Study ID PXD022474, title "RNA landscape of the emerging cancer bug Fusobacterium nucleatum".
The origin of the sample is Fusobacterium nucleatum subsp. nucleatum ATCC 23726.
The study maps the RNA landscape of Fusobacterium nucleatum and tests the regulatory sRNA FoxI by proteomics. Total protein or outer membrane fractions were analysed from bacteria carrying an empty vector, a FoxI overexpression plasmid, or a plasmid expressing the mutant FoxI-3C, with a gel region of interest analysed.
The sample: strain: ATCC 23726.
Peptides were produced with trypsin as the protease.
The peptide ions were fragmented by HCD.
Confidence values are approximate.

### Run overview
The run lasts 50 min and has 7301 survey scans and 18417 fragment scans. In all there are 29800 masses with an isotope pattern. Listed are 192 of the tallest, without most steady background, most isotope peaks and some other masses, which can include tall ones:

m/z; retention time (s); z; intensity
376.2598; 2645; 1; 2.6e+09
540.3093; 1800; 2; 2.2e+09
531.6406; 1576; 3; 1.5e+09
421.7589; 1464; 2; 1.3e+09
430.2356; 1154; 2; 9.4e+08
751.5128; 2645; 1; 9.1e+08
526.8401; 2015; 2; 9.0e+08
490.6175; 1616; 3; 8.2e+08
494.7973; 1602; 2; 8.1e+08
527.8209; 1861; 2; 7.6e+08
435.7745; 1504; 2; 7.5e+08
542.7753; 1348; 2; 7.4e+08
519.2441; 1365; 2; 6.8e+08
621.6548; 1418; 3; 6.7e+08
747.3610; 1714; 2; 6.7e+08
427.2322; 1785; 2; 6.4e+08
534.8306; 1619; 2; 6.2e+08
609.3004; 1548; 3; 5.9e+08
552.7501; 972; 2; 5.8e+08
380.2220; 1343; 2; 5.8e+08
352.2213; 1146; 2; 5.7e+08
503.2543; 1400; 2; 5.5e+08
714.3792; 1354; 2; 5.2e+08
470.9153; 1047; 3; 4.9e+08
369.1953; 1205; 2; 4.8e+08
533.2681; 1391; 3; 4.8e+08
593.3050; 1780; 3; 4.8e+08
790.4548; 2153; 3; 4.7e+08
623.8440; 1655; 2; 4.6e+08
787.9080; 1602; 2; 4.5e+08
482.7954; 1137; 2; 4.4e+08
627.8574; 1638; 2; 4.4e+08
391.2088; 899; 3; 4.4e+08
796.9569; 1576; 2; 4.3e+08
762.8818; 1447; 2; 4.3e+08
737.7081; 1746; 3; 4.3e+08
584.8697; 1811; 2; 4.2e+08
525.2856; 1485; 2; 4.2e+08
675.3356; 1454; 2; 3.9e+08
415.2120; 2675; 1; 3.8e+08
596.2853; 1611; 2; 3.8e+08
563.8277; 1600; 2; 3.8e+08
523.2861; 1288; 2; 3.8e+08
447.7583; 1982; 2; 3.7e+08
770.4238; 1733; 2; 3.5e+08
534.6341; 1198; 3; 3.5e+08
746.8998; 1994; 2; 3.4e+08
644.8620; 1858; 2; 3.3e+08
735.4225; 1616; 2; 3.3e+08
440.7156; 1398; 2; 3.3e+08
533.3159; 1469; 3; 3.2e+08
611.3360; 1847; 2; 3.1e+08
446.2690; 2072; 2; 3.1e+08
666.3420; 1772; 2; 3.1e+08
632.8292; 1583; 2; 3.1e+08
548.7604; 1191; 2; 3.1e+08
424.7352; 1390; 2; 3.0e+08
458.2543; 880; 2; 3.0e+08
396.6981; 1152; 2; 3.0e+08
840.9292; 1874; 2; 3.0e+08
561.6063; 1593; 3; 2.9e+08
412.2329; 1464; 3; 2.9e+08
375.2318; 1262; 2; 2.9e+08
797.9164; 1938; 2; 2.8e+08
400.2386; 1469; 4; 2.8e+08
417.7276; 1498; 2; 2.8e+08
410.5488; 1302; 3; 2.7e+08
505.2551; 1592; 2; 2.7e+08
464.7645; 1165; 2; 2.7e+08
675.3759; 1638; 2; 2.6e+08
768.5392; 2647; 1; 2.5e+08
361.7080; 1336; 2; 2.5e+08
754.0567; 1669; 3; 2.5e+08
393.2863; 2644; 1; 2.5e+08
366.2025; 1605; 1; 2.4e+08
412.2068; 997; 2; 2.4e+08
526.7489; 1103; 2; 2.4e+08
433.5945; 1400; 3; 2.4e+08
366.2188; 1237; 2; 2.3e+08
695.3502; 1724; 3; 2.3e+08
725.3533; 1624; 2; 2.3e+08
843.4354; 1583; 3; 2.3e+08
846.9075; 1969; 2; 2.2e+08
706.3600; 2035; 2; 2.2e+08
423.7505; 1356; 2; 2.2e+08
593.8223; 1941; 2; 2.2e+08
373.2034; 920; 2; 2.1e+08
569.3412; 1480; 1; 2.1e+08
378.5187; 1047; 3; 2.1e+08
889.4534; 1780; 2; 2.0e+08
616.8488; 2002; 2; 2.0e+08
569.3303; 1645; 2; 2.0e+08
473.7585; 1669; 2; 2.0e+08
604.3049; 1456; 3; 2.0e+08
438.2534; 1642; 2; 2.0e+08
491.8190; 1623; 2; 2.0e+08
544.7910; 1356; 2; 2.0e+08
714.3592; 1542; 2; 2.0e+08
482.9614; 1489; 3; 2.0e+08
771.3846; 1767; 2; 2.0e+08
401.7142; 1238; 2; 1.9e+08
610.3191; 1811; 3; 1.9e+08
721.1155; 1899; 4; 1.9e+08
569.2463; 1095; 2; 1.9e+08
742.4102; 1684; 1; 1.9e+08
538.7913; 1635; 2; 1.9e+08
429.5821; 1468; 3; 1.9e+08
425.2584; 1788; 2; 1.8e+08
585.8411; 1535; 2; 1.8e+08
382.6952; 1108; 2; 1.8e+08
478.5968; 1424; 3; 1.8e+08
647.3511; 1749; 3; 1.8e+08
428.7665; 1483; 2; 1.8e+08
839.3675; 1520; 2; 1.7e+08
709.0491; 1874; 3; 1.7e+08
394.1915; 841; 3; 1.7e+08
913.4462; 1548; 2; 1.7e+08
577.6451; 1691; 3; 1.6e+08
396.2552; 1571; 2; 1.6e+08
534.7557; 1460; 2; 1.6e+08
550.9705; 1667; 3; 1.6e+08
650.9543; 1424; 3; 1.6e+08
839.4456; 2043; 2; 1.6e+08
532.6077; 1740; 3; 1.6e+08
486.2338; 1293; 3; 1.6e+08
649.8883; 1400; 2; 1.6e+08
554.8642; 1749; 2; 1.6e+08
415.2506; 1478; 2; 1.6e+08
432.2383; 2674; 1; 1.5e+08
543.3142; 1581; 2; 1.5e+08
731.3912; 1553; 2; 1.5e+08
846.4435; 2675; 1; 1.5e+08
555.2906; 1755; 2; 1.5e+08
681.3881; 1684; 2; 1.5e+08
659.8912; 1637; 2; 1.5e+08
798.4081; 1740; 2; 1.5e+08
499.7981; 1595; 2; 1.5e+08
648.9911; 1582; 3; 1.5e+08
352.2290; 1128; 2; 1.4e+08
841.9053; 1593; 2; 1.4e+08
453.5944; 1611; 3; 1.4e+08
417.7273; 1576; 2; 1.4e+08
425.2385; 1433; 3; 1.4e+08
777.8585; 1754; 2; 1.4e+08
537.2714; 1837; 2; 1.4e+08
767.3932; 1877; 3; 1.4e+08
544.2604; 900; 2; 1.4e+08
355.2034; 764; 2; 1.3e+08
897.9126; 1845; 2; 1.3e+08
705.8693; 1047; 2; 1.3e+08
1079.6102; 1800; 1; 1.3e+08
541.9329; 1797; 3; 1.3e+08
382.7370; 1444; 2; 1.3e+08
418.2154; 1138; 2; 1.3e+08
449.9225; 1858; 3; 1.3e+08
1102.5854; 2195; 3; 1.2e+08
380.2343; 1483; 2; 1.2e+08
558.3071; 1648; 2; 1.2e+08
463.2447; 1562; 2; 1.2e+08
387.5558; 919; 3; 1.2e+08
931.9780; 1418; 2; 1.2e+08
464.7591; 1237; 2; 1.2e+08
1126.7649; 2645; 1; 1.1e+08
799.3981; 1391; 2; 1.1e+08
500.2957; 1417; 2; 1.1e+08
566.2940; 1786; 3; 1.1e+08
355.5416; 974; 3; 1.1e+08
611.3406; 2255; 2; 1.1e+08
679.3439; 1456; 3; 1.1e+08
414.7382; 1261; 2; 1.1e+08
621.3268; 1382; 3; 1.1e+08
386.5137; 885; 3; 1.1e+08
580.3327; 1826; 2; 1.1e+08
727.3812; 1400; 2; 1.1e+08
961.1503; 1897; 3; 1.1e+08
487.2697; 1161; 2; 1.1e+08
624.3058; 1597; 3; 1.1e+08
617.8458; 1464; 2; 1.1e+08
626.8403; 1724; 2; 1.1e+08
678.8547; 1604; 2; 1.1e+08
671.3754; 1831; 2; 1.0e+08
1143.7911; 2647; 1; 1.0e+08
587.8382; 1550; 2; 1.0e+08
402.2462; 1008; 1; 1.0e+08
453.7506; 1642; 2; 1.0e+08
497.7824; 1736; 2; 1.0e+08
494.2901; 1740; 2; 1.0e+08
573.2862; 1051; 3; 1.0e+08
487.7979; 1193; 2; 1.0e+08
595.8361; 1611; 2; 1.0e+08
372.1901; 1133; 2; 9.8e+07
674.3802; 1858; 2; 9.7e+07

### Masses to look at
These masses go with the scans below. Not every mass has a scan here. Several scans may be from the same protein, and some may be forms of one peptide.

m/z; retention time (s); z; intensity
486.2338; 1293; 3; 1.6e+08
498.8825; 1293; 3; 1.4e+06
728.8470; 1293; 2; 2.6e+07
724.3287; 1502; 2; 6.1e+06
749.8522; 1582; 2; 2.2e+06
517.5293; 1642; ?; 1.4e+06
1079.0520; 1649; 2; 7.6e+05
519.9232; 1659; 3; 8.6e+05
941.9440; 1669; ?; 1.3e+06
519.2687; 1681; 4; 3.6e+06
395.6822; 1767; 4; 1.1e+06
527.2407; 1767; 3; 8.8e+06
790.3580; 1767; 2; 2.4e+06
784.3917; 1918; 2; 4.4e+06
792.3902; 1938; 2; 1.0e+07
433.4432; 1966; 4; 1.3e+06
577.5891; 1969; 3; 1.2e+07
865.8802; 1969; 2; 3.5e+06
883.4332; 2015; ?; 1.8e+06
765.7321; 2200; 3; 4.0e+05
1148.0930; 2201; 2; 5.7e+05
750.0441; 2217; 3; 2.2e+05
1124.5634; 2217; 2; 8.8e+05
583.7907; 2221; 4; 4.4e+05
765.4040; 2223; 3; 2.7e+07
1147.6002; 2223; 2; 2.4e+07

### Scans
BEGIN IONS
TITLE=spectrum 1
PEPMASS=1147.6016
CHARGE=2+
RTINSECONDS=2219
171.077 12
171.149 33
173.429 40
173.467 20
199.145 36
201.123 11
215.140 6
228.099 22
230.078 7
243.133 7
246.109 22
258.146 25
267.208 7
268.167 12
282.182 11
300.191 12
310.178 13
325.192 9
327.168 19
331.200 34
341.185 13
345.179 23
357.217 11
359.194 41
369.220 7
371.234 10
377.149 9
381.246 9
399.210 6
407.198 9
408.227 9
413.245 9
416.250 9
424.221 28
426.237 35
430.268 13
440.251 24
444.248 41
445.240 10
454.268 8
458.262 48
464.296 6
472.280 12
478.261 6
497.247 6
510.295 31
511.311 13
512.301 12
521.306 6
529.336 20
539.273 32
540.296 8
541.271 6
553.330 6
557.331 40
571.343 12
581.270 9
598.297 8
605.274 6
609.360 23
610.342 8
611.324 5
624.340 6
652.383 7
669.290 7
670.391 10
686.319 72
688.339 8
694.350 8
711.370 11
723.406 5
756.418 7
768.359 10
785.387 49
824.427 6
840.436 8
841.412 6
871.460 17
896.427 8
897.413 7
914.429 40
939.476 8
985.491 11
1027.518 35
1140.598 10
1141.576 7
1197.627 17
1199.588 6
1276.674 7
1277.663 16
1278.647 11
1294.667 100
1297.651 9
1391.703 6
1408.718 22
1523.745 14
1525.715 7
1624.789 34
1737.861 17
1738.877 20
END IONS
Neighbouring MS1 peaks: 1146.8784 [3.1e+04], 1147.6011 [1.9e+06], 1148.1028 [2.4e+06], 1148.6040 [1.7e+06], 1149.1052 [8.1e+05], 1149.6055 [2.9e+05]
Putative IDs:
* VVTSGIITDNPGLLEVFDNYK (prob. 0.99)
Protein: 2-hydroxyglutaryl-CoA dehydratase D-component (hgdB, D5RC19)
Peak assignments:
  171.149 a(2)
  199.145 b(2)
  201.123 int(VT)
  215.140 int(IT)
  228.099 int(TSG-H2O)
  230.078 int(DN)
  243.133 int(LE)
  246.109 int(TSG)
  258.146 int(SGI)
  268.167 int(PGL)
  282.182 b(3)-H2O
  300.191 b(3)
  310.178 y(2)
  345.179 int(VTSG)
  359.194 int(TSGI)
  377.149 int(FDN)
  407.198 y(3)-NH3
  416.250 a(5)
  424.221 y(3)
  426.237 b(5)-H2O
  444.248 b(5)
  510.295 int(PGLLE)
  529.336 a(6)
  557.331 b(6)
  609.360 int(PGLLEV)
  669.290 y(5)-NH3
  686.319 y(5)
  768.359 y(6)-NH3
  785.387 y(6)
  896.427 y(7)-H2O
  914.429 y(7)
  1027.518 y(8)
  1140.598 y(9)
  1197.627 y(10)
  1276.674 y(11)-H2O
  1294.667 y(11)
  1391.703 y(12)-NH3
  1408.718 y(12)
  1523.745 y(13)
  1624.789 y(14)
  1737.861 y(15)
  1738.877 y(15) iso1

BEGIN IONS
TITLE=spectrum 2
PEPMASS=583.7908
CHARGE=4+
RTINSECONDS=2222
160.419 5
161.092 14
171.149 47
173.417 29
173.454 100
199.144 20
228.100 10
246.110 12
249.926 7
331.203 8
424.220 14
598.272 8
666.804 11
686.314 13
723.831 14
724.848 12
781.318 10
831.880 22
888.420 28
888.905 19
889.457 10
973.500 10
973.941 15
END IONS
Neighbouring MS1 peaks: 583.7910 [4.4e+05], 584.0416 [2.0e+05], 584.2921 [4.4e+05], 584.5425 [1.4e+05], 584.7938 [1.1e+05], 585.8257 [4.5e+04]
Putative IDs:
* VVTSGIITDNPGLLEVFDNYK + a calcium ion in place of two protons (+37.947 Da) (site open) (prob. 0.40)
Protein: 2-hydroxyglutaryl-CoA dehydratase D-component (hgdB, D5RC19), if the peptide is right
Peak assignments:
  171.149 a(2)
  199.144 b(2)
  228.100 int(TSG-H2O)
  246.110 int(TSG)
  424.220 y(3)
  666.804 y(11)²⁺
  686.314 y(5)
  723.831 y(12)²⁺
  831.880 y(14)²⁺
  888.420 y(15)²⁺

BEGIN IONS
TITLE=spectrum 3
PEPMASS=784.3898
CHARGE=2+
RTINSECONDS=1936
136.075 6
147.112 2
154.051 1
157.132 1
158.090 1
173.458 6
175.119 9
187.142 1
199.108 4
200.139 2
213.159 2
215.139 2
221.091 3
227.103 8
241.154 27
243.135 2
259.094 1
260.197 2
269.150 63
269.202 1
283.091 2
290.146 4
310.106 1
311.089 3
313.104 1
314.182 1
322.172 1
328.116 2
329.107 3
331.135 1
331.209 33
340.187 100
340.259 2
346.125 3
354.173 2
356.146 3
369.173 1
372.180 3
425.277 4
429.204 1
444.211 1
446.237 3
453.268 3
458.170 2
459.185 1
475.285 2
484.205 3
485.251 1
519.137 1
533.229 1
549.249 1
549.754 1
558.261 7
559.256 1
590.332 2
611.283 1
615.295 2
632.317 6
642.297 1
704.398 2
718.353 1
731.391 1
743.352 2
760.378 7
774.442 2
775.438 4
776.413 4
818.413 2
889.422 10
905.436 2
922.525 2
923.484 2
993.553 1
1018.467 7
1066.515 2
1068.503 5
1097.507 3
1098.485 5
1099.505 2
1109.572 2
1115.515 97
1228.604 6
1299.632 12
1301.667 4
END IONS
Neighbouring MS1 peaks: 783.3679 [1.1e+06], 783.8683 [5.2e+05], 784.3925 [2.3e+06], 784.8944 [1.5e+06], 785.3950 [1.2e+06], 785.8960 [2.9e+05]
Putative IDs:
* [Delta:H(2)C(2)]-LEALPEEQWDGVR (prob. 0.85)
Protein: 2-hydroxyglutaryl-CoA dehydratase D-component (hgdB, D5RC19)
Peak assignments:
  158.090 y(1)-NH3
  175.119 y(1)
  199.108 int(PE-CO)
  227.103 int(PE)
  241.154 a(2)
  259.094 int(EE)
  269.150 b(2)
  314.182 y(3)-NH3
  322.172 b(3)-H2O
  331.209 y(3)
  340.187 b(3)
  356.146 int(PEE)
  372.180 y(6)-NH3²⁺
  425.277 a(4)
  429.204 y(4)-NH3
  446.237 y(4)
  453.268 b(4)
  484.205 int(PEEQ)
  549.249 y(9)-H2O²⁺
  549.754 y(9)-NH3²⁺
  558.261 y(9)²⁺
  615.295 y(5)-NH3
  632.317 y(5)
  743.352 y(6)-NH3
  760.378 y(6)
  889.422 y(7)
  1018.467 y(8)
  1097.507 y(9)-H2O
  1098.485 y(9)-NH3
  1115.515 y(9)
  1228.604 y(10)
  1299.632 y(11)

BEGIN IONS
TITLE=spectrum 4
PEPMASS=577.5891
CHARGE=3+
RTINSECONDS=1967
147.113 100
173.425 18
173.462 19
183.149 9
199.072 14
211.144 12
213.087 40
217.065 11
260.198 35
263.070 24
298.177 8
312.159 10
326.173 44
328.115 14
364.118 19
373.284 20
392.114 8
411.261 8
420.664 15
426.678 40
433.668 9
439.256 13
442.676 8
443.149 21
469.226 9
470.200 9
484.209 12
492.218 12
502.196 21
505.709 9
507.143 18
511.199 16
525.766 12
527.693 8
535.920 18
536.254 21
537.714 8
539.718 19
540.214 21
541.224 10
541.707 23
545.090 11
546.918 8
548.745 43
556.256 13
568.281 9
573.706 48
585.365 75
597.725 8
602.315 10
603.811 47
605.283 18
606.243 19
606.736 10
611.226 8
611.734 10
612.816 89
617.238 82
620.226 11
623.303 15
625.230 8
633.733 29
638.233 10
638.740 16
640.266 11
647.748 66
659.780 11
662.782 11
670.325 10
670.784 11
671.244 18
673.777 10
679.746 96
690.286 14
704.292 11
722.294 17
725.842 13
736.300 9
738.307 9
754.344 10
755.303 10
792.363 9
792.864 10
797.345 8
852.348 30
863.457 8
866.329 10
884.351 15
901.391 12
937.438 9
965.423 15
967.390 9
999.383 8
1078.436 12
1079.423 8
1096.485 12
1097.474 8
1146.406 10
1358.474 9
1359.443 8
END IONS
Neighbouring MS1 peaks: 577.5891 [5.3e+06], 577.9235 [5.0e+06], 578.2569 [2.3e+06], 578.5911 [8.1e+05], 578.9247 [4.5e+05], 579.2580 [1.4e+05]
Putative IDs:
* M[Oxidation]DEDPLLYDPDIIK plus a calcium ion in place of two protons (+37.947 Da), site not determined (prob. 0.90)
Protein: 2-hydroxyglutaryl-CoA dehydratase D-component (hgdB, D5RC19)
Peak assignments:
  147.113 y(1)
  199.072 b(2)-CH4SO
  260.198 y(2)
  263.070 b(2)
  326.173 int(DPL)
  328.115 b(3)-CH4SO
  364.118 a(3)
  373.284 y(3)
  392.114 b(3)
  439.256 int(DPLL)
  507.143 b(4)
  556.256 precursor-CH4SO³⁺
  585.365 y(5)
  603.811 y(10)-H2O²⁺
  612.816 y(10)²⁺
  640.266 int(PLLYD[Cation:Ca])
  670.325 y(11)²⁺
  725.842 y(12)-H2O²⁺
  792.363 y(13)²⁺
  792.864 y(13)²⁺ iso1
  901.391 y(7)
  1146.406 b(9)
  1358.474 b(11)

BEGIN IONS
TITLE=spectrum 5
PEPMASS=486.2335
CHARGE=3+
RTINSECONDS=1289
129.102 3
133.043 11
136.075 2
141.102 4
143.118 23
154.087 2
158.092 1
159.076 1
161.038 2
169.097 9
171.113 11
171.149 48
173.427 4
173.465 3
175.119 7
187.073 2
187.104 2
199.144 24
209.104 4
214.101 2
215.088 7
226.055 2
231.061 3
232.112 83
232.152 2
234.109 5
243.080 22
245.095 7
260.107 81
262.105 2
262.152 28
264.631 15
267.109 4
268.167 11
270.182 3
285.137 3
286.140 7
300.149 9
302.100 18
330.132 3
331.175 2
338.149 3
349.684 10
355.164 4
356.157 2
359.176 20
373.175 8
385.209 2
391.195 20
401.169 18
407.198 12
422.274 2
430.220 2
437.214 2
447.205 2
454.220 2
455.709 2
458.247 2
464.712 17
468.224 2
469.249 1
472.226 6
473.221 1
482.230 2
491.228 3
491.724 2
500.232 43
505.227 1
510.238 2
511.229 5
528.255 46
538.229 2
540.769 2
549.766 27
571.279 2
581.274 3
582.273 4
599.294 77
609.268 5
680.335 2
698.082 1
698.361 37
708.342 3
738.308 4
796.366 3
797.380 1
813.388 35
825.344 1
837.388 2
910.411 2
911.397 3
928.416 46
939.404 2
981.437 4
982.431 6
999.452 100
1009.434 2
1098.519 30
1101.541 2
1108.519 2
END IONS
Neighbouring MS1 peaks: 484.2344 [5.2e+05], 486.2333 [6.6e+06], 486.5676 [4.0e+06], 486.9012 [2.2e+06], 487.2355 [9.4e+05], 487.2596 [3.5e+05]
Putative IDs:
* VC[Carbamidomethyl]VVADDVAHESR (prob. 0.99)
Protein: 2-hydroxyglutaryl-CoA dehydratase D-component (hgdB, D5RC19)
Peak assignments:
  133.043 Imm-C(cam)
  143.118 int(VA-CO)
  158.092 y(1)-NH3
  159.076 int(AD-CO)
  171.113 int(VA)
  171.149 int(VV-CO)
  175.119 y(1)
  187.073 int(AD)
  199.144 int(VV)
  209.104 int(AH)
  231.061 int(DD)
  232.112 a(2)
  260.107 b(2)
  262.152 y(2)
  264.631 y(4)²⁺
  267.109 int(HE)
  270.182 int(VVA)
  286.140 int(VAD)
  300.149 y(5)²⁺
  302.100 int(ADD)
  330.132 int(DDV)
  338.149 int(AHE)
  349.684 y(6)²⁺
  359.176 b(3)
  385.209 int(VVAD)
  391.195 y(3)
  401.169 int(VADD)
  407.198 y(7)²⁺
  437.214 int(VAHE)
  455.709 y(8)-H2O²⁺
  458.247 b(4)
  464.712 y(8)²⁺
  491.228 y(9)-H2O²⁺
  500.232 y(9)²⁺
  511.229 y(4)-NH3
  528.255 y(4)
  549.766 y(10)²⁺
  599.294 y(5)
  698.361 y(6)
  796.366 y(7)-NH3
  813.388 y(7)
  910.411 y(8)-H2O
  911.397 y(8)-NH3
  928.416 y(8)
  981.437 y(9)-H2O
  982.431 y(9)-NH3
  999.452 y(9)
  1098.519 y(10)

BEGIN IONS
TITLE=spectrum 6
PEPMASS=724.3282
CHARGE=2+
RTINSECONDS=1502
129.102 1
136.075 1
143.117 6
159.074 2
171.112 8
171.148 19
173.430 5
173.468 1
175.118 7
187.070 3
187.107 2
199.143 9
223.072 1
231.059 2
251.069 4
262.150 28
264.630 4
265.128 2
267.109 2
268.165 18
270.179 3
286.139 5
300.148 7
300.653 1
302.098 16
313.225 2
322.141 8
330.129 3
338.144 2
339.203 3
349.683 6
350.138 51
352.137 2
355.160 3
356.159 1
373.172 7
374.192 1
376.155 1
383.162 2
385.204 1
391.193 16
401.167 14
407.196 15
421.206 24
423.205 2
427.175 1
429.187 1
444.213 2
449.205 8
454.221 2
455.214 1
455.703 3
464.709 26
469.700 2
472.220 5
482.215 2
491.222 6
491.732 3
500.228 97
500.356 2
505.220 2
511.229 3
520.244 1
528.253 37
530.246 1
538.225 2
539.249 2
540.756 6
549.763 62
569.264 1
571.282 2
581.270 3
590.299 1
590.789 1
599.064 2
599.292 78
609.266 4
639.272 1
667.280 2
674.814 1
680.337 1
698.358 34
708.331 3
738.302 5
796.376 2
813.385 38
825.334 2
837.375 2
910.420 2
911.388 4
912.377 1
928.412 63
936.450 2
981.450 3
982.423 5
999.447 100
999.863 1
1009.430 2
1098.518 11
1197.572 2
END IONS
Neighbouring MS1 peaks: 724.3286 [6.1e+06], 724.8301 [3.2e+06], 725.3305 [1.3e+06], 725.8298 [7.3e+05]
Against scan 5, the neutral mass is about 9.04 Da lighter. Recurring here: that scan's y(7), y(7)²⁺, y(8), y(8)²⁺, y(9), y(9)²⁺, y(10) and y(10)²⁺. Moved by the same mass: scan 5's b(2) to 251.069, b(3) to 350.138, b(4) to 449.205.
Putative IDs:
* VC[Trioxidation]VVADDVAHESR (prob. 0.90)
Protein: 2-hydroxyglutaryl-CoA dehydratase D-component (hgdB, D5RC19)
Peak assignments:
  143.117 int(VA-CO)
  171.112 int(VA)
  171.148 int(VV-CO)
  175.118 y(1)
  187.070 int(AD)
  199.143 int(VV)
  223.072 a(2)
  231.059 int(DD)
  251.069 b(2)
  262.150 y(2)
  267.109 int(HE)
  270.179 int(VVA)
  286.139 int(VAD)
  302.098 int(ADD)
  322.141 a(3)
  330.129 int(DDV)
  338.144 int(AHE)
  349.683 y(6)²⁺
  350.138 b(3)
  391.193 y(3)
  401.167 int(VADD)
  407.196 y(7)²⁺
  449.205 b(4)
  455.703 y(8)-H2O²⁺
  464.709 y(8)²⁺
  491.222 y(9)-H2O²⁺
  500.228 y(9)²⁺
  511.229 y(4)-NH3
  520.244 b(5)
  528.253 y(4)
  540.756 y(10)-H2O²⁺
  549.763 y(10)²⁺
  590.789 y(11)-NH3²⁺
  599.292 y(5)
  698.358 y(6)
  813.385 y(7)
  911.388 y(8)-NH3
  928.412 y(8)
  982.423 y(9)-NH3
  999.447 y(9)
  1098.518 y(10)

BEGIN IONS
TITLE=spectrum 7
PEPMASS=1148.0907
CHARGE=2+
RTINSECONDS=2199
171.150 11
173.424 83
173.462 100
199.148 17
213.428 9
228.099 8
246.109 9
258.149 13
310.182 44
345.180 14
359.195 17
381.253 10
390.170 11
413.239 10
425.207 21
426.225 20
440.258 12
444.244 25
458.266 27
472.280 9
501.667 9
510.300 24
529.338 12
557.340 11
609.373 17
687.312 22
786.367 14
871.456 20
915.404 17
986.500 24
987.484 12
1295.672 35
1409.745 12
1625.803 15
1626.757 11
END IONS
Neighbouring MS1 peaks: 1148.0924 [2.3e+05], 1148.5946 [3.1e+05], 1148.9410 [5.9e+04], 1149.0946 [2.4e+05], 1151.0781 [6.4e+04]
Relative to scan 1, this peptide measures about 0.98 Da heavier. Recurring here: scan 1's b(2), b(5), b(6) and y(2). Moved by the same mass: scan 1's y(3) to 425.207, y(5) to 687.312, y(6) to 786.367, y(7) to 915.404, y(11) to 1295.672.
Putative IDs:
* VVTSGIITDNPGLLEVFDN[Deamidated]YK (prob. 0.90)
Protein: 2-hydroxyglutaryl-CoA dehydratase D-component (hgdB, D5RC19)
Peak assignments:
  171.150 a(2)
  199.148 b(2)
  228.099 int(TSG-H2O)
  246.109 int(TSG)
  258.149 int(SGI)
  310.182 y(2)
  345.180 int(VTSG)
  359.195 int(TSGI)
  381.253 int(PGLL)
  425.207 y(3)
  444.244 b(5)
  510.300 int(PGLLE)
  529.338 a(6)
  557.340 b(6)
  687.312 y(5)
  786.367 y(6)
  915.404 y(7)
  1295.672 y(11)
  1625.803 y(14)

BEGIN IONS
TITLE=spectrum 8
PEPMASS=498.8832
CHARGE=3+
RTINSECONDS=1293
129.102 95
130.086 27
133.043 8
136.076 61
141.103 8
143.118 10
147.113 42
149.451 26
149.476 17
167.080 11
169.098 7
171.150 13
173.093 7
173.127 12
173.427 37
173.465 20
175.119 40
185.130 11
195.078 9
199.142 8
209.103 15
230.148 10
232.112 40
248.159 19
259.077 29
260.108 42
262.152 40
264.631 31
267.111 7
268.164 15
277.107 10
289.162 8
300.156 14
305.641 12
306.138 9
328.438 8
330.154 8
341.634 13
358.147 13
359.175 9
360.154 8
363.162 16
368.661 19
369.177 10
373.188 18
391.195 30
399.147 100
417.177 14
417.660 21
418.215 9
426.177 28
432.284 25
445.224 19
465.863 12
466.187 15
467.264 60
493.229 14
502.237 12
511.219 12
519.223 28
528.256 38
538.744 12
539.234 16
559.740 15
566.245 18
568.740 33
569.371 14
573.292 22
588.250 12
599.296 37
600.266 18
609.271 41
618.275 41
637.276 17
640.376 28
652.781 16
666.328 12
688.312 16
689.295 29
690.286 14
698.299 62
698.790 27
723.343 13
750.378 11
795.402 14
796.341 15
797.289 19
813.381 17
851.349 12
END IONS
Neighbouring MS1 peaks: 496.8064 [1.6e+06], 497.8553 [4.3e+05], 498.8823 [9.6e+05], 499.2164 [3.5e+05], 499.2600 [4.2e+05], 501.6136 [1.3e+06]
Relative to scan 5, the neutral mass is about 37.95 Da heavier. Shared peaks include that scan's b(3), y(1), y(2), y(3), y(4), y(4)²⁺, y(5) and y(5)²⁺. Shifted by that mass, divided by the ion's charge: scan 5's y(7) to 851.349, y(7)²⁺ to 426.177, y(10)²⁺ to 568.740.
Putative IDs:
* VC[Carbamidomethyl]VVADDVAHESR, carrying a calcium ion in place of two protons (+37.947 Da) at an undetermined site (prob. 0.90)
Protein: 2-hydroxyglutaryl-CoA dehydratase D-component (hgdB, D5RC19)
Peak assignments:
  133.043 Imm-C(cam)
  175.119 y(1)
  232.112 a(2)
  260.108 b(2)
  262.152 y(2)
  264.631 y(4)²⁺
  300.156 y(5)²⁺
  359.175 b(3)
  373.188 y(3)-H2O
  391.195 y(3)
  417.660 y(7)-NH3²⁺
  426.177 y(7)²⁺
  465.863 y(12)³⁺
  511.219 y(4)-NH3
  528.256 y(4)
  559.740 y(10)-H2O²⁺
  568.740 y(10)²⁺
  599.296 y(5)
  609.271 y(11)-H2O²⁺
  618.275 y(11)²⁺
  689.295 y(12)-H2O²⁺
  698.299 y(12)²⁺
  797.289 b(7)
  851.349 y(7)

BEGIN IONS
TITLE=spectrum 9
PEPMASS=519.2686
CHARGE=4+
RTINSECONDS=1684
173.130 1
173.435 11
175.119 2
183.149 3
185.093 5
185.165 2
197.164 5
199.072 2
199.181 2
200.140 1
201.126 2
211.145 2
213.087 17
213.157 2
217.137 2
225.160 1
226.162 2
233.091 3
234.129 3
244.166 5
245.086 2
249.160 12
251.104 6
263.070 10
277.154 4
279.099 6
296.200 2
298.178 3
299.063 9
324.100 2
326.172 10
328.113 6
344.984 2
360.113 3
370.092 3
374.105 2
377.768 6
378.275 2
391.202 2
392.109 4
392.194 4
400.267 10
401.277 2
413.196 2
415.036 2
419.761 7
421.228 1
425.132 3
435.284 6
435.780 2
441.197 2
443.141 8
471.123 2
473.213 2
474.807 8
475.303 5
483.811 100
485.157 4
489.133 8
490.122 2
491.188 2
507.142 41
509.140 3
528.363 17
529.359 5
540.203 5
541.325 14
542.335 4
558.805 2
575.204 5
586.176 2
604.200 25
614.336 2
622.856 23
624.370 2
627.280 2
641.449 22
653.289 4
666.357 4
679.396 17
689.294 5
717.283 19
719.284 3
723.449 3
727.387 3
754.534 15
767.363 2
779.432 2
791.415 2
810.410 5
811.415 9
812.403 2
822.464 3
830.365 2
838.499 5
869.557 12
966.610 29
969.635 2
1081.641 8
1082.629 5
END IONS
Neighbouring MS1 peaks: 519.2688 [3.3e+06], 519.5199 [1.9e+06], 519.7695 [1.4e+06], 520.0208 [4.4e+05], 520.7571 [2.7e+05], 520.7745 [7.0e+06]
Relative to scan 4, the neutral mass is about 343.30 Da heavier. The peaks in common include scan 4's b(2), b(3) and b(4).
Putative IDs:
* M[Oxidation]DEDPLLYDPDIIKRPK (prob. 0.99)
Protein: 2-hydroxyglutaryl-CoA dehydratase D-component (hgdB, D5RC19)
Peak assignments:
  183.149 int(PL-CO)
  185.093 int(DP-CO)
  199.072 b(2)-CH4SO
  211.145 int(PL)
  213.087 int(DP)
  244.166 y(2)
  249.160 int(LY-CO)
  251.104 int(YD-CO)
  263.070 b(2)
  277.154 int(LY)
  279.099 int(YD)
  326.172 int(DPL)
  328.113 b(3)-CH4SO
  374.105 b(3)-H2O
  377.768 y(6)²⁺
  392.109 b(3)
  400.267 y(3)
  435.284 y(7)²⁺
  441.197 int(DPDI)
  443.141 b(4)-CH4SO
  474.807 y(8)-H2O²⁺
  475.303 y(8)-NH3²⁺
  483.811 y(8)²⁺
  489.133 b(4)-H2O
  507.142 b(4)
  528.363 y(4)
  541.325 y(9)²⁺
  586.176 b(5)-H2O
  604.200 b(5)
  614.336 y(10)-NH3²⁺
  622.856 y(10)²⁺
  641.449 y(5)
  679.396 y(11)²⁺
  717.283 b(6)
  754.534 y(6)
  830.365 b(7)
  869.557 y(7)
  966.610 y(8)
  1081.641 y(9)

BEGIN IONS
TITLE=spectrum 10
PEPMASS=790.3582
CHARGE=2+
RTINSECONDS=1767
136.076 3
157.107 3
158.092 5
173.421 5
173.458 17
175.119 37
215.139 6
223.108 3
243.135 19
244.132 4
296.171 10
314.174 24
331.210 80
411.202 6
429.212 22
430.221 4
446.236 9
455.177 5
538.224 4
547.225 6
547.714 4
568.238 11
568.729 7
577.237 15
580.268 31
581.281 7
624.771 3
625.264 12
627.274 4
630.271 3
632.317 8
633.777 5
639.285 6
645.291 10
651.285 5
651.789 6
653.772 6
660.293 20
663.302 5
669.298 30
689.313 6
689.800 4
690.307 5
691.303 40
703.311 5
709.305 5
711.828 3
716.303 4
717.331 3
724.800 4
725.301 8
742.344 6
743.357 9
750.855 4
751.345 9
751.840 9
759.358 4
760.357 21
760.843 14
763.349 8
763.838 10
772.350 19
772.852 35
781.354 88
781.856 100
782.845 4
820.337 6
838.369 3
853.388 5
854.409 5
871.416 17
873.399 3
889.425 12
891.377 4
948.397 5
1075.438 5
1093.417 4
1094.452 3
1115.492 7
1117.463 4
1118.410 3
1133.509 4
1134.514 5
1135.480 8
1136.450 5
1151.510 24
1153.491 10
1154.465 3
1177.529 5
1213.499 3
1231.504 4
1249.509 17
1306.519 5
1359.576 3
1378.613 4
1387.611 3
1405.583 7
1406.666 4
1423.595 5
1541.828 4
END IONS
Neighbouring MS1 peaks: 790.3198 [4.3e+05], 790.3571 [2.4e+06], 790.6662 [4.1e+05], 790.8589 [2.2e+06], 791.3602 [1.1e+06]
Relative to scan 3, the neutral mass is about 11.94 Da heavier. Recurring here: that scan's y(1), y(3), y(4), y(5) and y(7).
Putative IDs:
* LEALPEEQWDGVR with a calcium ion in place of two protons (+37.947 Da) (unlocalised) (prob. 0.90)
Protein: 2-hydroxyglutaryl-CoA dehydratase D-component (hgdB, D5RC19)
Peak assignments:
  157.107 y(1)-H2O
  158.092 y(1)-NH3
  175.119 y(1)
  215.139 a(2)
  243.135 b(2)
  314.174 b(3)
  331.210 y(3)
  429.212 y(4)-NH3
  446.236 y(4)
  568.238 y(9)-H2O²⁺
  568.729 y(9)-NH3²⁺
  577.237 y(9)²⁺
  624.771 y(10)-H2O²⁺
  625.264 y(10)-NH3²⁺
  632.317 y(5)
  633.777 y(10)²⁺
  660.293 y(11)-H2O²⁺
  663.302 a(6)
  669.298 y(11)²⁺
  691.303 b(6)
  724.800 y(12)-H2O²⁺
  725.301 y(12)-NH3²⁺
  743.357 y(6)-NH3
  781.354 precursor-H2O²⁺
  781.856 precursor-NH3²⁺
  820.337 b(7)
  871.416 y(7)-H2O
  889.425 y(7)
  948.397 b(8)
  1117.463 b(9)-NH3
  1136.450 y(9)-NH3
  1231.504 b(10)-H2O
  1249.509 b(10)
  1306.519 b(11)
  1387.611 b(12)-H2O
  1405.583 b(12)

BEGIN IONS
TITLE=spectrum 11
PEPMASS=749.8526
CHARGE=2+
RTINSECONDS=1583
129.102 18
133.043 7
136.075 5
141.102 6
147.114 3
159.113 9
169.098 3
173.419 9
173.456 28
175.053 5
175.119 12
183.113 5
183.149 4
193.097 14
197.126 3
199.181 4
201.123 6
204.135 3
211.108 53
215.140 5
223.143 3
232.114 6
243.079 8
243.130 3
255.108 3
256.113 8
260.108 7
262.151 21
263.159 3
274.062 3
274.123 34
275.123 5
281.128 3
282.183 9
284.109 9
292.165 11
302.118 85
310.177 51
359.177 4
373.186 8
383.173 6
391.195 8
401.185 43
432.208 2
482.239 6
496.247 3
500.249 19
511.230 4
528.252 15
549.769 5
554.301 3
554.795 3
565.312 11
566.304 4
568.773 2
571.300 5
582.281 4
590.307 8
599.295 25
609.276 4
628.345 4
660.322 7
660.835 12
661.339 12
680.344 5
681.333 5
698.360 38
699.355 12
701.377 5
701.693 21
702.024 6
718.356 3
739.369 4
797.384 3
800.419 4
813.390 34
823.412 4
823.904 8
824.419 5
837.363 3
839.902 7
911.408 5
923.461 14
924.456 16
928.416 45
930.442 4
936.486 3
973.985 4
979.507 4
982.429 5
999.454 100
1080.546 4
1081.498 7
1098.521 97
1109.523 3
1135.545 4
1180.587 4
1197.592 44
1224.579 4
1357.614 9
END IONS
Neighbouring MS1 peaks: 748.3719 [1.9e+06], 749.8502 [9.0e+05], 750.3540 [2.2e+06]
Against scan 5, this peptide measures about 42.01 Da heavier. The peaks in common include that scan's y(4), y(5), y(6), y(7), y(8), y(9), y(10) and y(10)²⁺. Shifted by that mass: scan 5's b(2) to 302.118, b(3) to 401.185, b(4) to 500.249.
Putative IDs:
* [Acetyl]-VC[Carbamidomethyl]VVADDVAHESR (prob. 0.90)
Protein: 2-hydroxyglutaryl-CoA dehydratase D-component (hgdB, D5RC19)
Peak assignments:
  133.043 Imm-C(cam)
  175.119 y(1)
  232.114 int(C[Carbamidomethyl]V-CO)
  260.108 int(C[Carbamidomethyl]V)
  262.151 y(2)
  274.123 a(2)
  284.109 b(2)-H2O
  302.118 b(2)
  359.177 int(C[Carbamidomethyl]VV)
  373.186 a(3)
  383.173 b(3)-H2O
  391.195 y(3)
  401.185 b(3)
  482.239 b(4)-H2O
  500.249 b(4)
  511.230 y(4)-NH3
  528.252 y(4)
  549.769 y(10)²⁺
  571.300 b(5)
  599.295 y(5)
  680.344 y(6)-H2O
  681.333 y(6)-NH3
  698.360 y(6)
  813.390 y(7)
  928.416 y(8)
  982.429 y(9)-NH3
  999.454 y(9)
  1081.498 y(10)-NH3
  1098.521 y(10)
  1197.592 y(11)
  1357.614 y(12)

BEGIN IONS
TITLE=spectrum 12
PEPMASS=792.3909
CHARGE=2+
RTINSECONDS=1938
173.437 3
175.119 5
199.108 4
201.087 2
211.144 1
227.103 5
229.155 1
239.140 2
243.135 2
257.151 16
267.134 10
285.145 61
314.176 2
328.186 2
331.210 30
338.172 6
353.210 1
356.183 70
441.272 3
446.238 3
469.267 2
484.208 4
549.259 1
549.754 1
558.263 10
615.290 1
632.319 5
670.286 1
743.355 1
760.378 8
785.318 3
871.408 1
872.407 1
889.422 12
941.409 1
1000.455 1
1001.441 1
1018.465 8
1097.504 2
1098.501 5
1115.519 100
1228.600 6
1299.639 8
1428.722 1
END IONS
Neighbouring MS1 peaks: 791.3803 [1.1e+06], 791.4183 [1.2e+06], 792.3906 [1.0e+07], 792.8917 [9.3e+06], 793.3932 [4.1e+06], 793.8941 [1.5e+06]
Relative to scan 10, this peptide measures about 4.07 Da heavier. The peaks in common include scan 10's y(1), y(3), y(4), y(5) and y(7).
Putative IDs:
* [Acetyl]-LEALPEEQWDGVR (prob. 0.80)
Protein: 2-hydroxyglutaryl-CoA dehydratase D-component (hgdB, D5RC19), if the peptide is right
Peak assignments:
  175.119 y(1)
  199.108 int(PE-CO)
  201.087 int(EA)
  211.144 int(LP)
  227.103 int(PE)
  257.151 a(2)
  267.134 b(2)-H2O
  285.145 b(2)
  328.186 a(3)
  331.210 y(3)
  338.172 b(3)-H2O
  356.183 b(3)
  441.272 a(4)
  446.238 y(4)
  469.267 b(4)
  484.208 int(PEEQ)
  549.259 y(9)-H2O²⁺
  549.754 y(9)-NH3²⁺
  558.263 y(9)²⁺
  615.290 y(5)-NH3
  632.319 y(5)
  670.286 int(PEEQW)
  743.355 y(6)-NH3
  760.378 y(6)
  785.318 int(PEEQWD)
  871.408 y(7)-H2O
  889.422 y(7)
  1000.455 y(8)-H2O
  1001.441 y(8)-NH3
  1018.465 y(8)
  1097.504 y(9)-H2O
  1115.519 y(9)
  1228.600 y(10)
  1299.639 y(11)

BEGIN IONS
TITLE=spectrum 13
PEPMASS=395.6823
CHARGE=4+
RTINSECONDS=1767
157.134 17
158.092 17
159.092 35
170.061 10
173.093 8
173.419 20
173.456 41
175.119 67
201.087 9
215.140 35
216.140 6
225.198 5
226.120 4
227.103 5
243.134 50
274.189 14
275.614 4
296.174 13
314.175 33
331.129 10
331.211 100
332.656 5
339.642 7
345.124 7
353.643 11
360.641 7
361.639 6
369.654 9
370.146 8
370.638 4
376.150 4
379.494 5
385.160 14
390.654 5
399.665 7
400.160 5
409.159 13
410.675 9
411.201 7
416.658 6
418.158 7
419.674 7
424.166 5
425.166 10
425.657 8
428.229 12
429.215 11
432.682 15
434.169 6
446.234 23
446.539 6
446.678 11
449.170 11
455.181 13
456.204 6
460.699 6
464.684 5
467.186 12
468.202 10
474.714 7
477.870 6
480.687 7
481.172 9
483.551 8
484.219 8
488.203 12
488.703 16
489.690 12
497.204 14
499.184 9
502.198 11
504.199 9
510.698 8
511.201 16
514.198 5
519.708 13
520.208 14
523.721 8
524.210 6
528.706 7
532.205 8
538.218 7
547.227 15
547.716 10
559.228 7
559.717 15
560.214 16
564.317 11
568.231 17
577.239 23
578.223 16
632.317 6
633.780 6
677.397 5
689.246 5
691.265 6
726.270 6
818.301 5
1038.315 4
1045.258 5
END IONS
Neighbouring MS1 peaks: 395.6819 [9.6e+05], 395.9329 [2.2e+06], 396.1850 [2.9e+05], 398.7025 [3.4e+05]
The same neutral mass as scan 10, in a different charge state and at about the same time. Recurring here: that scan's b(2), b(3), y(1), y(3), y(4), y(5), y(9)²⁺ and y(10)²⁺.
Putative IDs:
* LEALPEEQWDGVR with a calcium ion in place of two protons (+37.947 Da) (unlocalised) (prob. 0.90)
Protein: 2-hydroxyglutaryl-CoA dehydratase D-component (hgdB, D5RC19)
Peak assignments:
  158.092 y(1)-NH3
  159.092 Imm-W
  175.119 y(1)
  215.140 a(2)
  243.134 b(2)
  274.189 y(2)
  314.175 b(3)
  331.211 y(3)
  428.229 y(4)-H2O
  429.215 y(4)-NH3
  446.234 y(4)
  449.170 int(ALPE[Cation:Ca])
  519.708 y(8)-H2O²⁺
  520.208 y(8)-H2O²⁺ iso1
  528.706 y(8)²⁺
  568.231 y(9)-H2O²⁺
  577.239 y(9)²⁺
  632.317 y(5)
  633.780 y(10)²⁺

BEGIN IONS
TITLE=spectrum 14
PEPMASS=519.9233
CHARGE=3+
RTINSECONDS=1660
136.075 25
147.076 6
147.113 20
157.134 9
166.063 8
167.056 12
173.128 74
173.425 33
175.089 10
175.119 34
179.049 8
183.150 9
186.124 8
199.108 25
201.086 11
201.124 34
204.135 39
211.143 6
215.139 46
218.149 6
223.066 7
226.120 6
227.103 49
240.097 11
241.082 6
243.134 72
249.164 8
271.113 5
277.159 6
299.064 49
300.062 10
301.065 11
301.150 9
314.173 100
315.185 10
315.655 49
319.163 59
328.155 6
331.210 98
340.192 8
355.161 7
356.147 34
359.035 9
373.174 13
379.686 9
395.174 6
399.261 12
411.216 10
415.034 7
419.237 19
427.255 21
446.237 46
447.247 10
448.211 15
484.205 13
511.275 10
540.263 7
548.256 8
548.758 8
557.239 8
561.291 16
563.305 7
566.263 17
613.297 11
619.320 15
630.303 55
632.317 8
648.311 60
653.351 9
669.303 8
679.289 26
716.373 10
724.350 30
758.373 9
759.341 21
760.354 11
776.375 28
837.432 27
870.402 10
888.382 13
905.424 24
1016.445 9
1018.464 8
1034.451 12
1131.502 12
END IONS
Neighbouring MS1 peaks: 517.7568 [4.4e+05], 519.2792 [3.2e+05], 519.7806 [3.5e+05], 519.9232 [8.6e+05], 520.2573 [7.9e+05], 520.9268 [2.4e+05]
Against scan 3, the neutral mass is about 10.02 Da lighter. The peaks in common include that scan's y(1), y(3) and y(4).
Putative IDs:
* LEALPEEQW[Oxidation]DGVR (prob. 0.75)
Protein: 2-hydroxyglutaryl-CoA dehydratase D-component (hgdB, D5RC19), if the peptide is right
Peak assignments:
  175.119 y(1)
  183.150 int(LP-CO)
  199.108 int(PE-CO)
  201.086 int(EA)
  211.143 int(LP)
  215.139 a(2)
  227.103 int(PE)
  243.134 b(2)
  314.173 b(3)
  315.655 y(5)-H2O²⁺
  331.210 y(3)
  356.147 int(PEE)
  379.686 y(6)-H2O²⁺
  399.261 a(4)
  427.255 b(4)
  446.237 y(4)
  484.205 int(PEEQ)
  566.263 y(9)²⁺
  630.303 y(5)-H2O
  648.311 y(5)
  653.351 b(6)
  759.341 y(6)-NH3
  776.375 y(6)
  888.382 y(7)-NH3
  905.424 y(7)
  1016.445 y(8)-H2O
  1034.451 y(8)
  1131.502 y(9)

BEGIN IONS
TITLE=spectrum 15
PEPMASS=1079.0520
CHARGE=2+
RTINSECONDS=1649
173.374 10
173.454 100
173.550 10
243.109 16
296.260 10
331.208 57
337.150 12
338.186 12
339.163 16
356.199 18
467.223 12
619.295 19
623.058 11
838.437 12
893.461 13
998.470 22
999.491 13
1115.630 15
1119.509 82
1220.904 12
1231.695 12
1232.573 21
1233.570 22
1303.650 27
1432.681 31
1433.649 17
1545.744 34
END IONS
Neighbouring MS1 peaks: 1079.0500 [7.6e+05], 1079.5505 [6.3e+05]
Putative IDs:
* QLNQKLEALPEEQW[Trp->Kynurenin]DGVR (prob. 0.35)
Protein: 2-hydroxyglutaryl-CoA dehydratase D-component (hgdB, D5RC19), if the peptide is right
Peak assignments:
  243.109 int(NQ)
  331.208 y(3)
  338.186 b(3)-H2O
  339.163 b(3)-NH3
  356.199 b(3)
  467.223 b(4)-NH3
  619.295 y(5)-NH3
  1119.509 y(9)
  1232.573 y(10)
  1233.570 y(10) iso1
  1303.650 y(11)
  1432.681 y(12)
  1545.744 y(13)

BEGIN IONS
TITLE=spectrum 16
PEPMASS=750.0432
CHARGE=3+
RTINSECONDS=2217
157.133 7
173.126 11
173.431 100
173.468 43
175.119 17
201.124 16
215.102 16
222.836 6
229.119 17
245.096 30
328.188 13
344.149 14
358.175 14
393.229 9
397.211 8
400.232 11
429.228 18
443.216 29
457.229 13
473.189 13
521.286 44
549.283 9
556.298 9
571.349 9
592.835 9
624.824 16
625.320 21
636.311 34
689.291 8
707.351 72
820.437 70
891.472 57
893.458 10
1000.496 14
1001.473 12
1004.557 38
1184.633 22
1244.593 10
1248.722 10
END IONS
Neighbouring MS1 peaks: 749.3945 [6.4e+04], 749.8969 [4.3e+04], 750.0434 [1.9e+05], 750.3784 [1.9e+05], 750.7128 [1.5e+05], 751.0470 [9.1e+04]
Putative IDs:
* VDIDLSIEDPM[Oxidation]LALADQFAR (prob. 0.99)
Protein: 2-hydroxyglutaryl-CoA dehydratase D-component (hgdB, D5RC19)
Peak assignments:
  175.119 y(1)
  201.124 int(LS)
  215.102 b(2)
  229.119 int(DI)
  245.096 int(PM[Oxidation])
  328.188 b(3)
  344.149 int(DID)
  393.229 y(3)
  443.216 b(4)
  457.229 int(DIDL)
  521.286 y(4)
  556.298 b(5)
  624.824 y(11)²⁺
  625.320 b(6)-H2O
  636.311 y(5)
  707.351 y(6)
  820.437 y(7)
  891.472 y(8)
  1000.496 b(9)
  1004.557 y(9)
  1244.593 b(11)

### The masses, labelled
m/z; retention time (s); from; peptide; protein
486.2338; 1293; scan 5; VC[Carbamidomethyl]VVADDVAHESR; hgdB
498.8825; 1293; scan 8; VC[Carbamidomethyl]VVADDVAHESR and a calcium ion in place of two protons (+37.947 Da), position not fixed by the fragments; hgdB
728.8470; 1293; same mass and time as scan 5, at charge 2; VC[Carbamidomethyl]VVADDVAHESR; hgdB
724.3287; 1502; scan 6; VC[Trioxidation]VVADDVAHESR; hgdB
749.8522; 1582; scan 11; [Acetyl]-VC[Carbamidomethyl]VVADDVAHESR; hgdB
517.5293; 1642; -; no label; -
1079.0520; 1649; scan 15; QLNQKLEALPEEQW[Trp->Kynurenin]DGVR (only a guess); hgdB, if the peptide is right
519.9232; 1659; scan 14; LEALPEEQW[Oxidation]DGVR (uncertain); hgdB, if the peptide is right
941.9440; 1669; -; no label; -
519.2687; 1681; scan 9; M[Oxidation]DEDPLLYDPDIIKRPK; hgdB
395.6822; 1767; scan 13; LEALPEEQWDGVR and a calcium ion in place of two protons (+37.947 Da), position not fixed by the fragments; hgdB
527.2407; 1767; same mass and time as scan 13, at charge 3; LEALPEEQWDGVR + a calcium ion in place of two protons (+37.947 Da) (site open); hgdB
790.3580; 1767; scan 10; LEALPEEQWDGVR plus a calcium ion in place of two protons (+37.947 Da), site not determined; hgdB
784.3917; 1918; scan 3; [Delta:H(2)C(2)]-LEALPEEQWDGVR; hgdB
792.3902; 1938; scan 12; [Acetyl]-LEALPEEQWDGVR (uncertain); hgdB, if the peptide is right
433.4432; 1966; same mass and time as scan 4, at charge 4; M[Oxidation]DEDPLLYDPDIIK with a calcium ion in place of two protons (+37.947 Da); the site is not settled; hgdB
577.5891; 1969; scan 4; M[Oxidation]DEDPLLYDPDIIK + a calcium ion in place of two protons (+37.947 Da) (site open); hgdB
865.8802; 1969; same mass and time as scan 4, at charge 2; M[Oxidation]DEDPLLYDPDIIK plus a calcium ion in place of two protons (+37.947 Da), site not determined; hgdB
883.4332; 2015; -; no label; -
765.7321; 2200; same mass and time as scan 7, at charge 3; VVTSGIITDNPGLLEVFDN[Deamidated]YK; hgdB
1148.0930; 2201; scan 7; VVTSGIITDNPGLLEVFDN[Deamidated]YK; hgdB
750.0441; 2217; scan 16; VDIDLSIEDPM[Oxidation]LALADQFAR; hgdB
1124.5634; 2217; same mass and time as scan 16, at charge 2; VDIDLSIEDPM[Oxidation]LALADQFAR; hgdB
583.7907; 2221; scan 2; VVTSGIITDNPGLLEVFDNYK with a calcium ion in place of two protons (+37.947 Da); the site is not settled (only a guess); hgdB, if the peptide is right
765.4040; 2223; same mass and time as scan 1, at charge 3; VVTSGIITDNPGLLEVFDNYK; hgdB
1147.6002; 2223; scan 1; VVTSGIITDNPGLLEVFDNYK; hgdB

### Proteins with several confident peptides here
- Scans 1, 3, 4, 5, 6, 7, 8, 9, 10, 11, 13 and 16: 6 peptides of 2-hydroxyglutaryl-CoA dehydratase D-component (hgdB, D5RC19). These scans cover residues 222-268 and 272-308 of its 382 residues. Scans 2, 12, 14 and 15 may belong here too.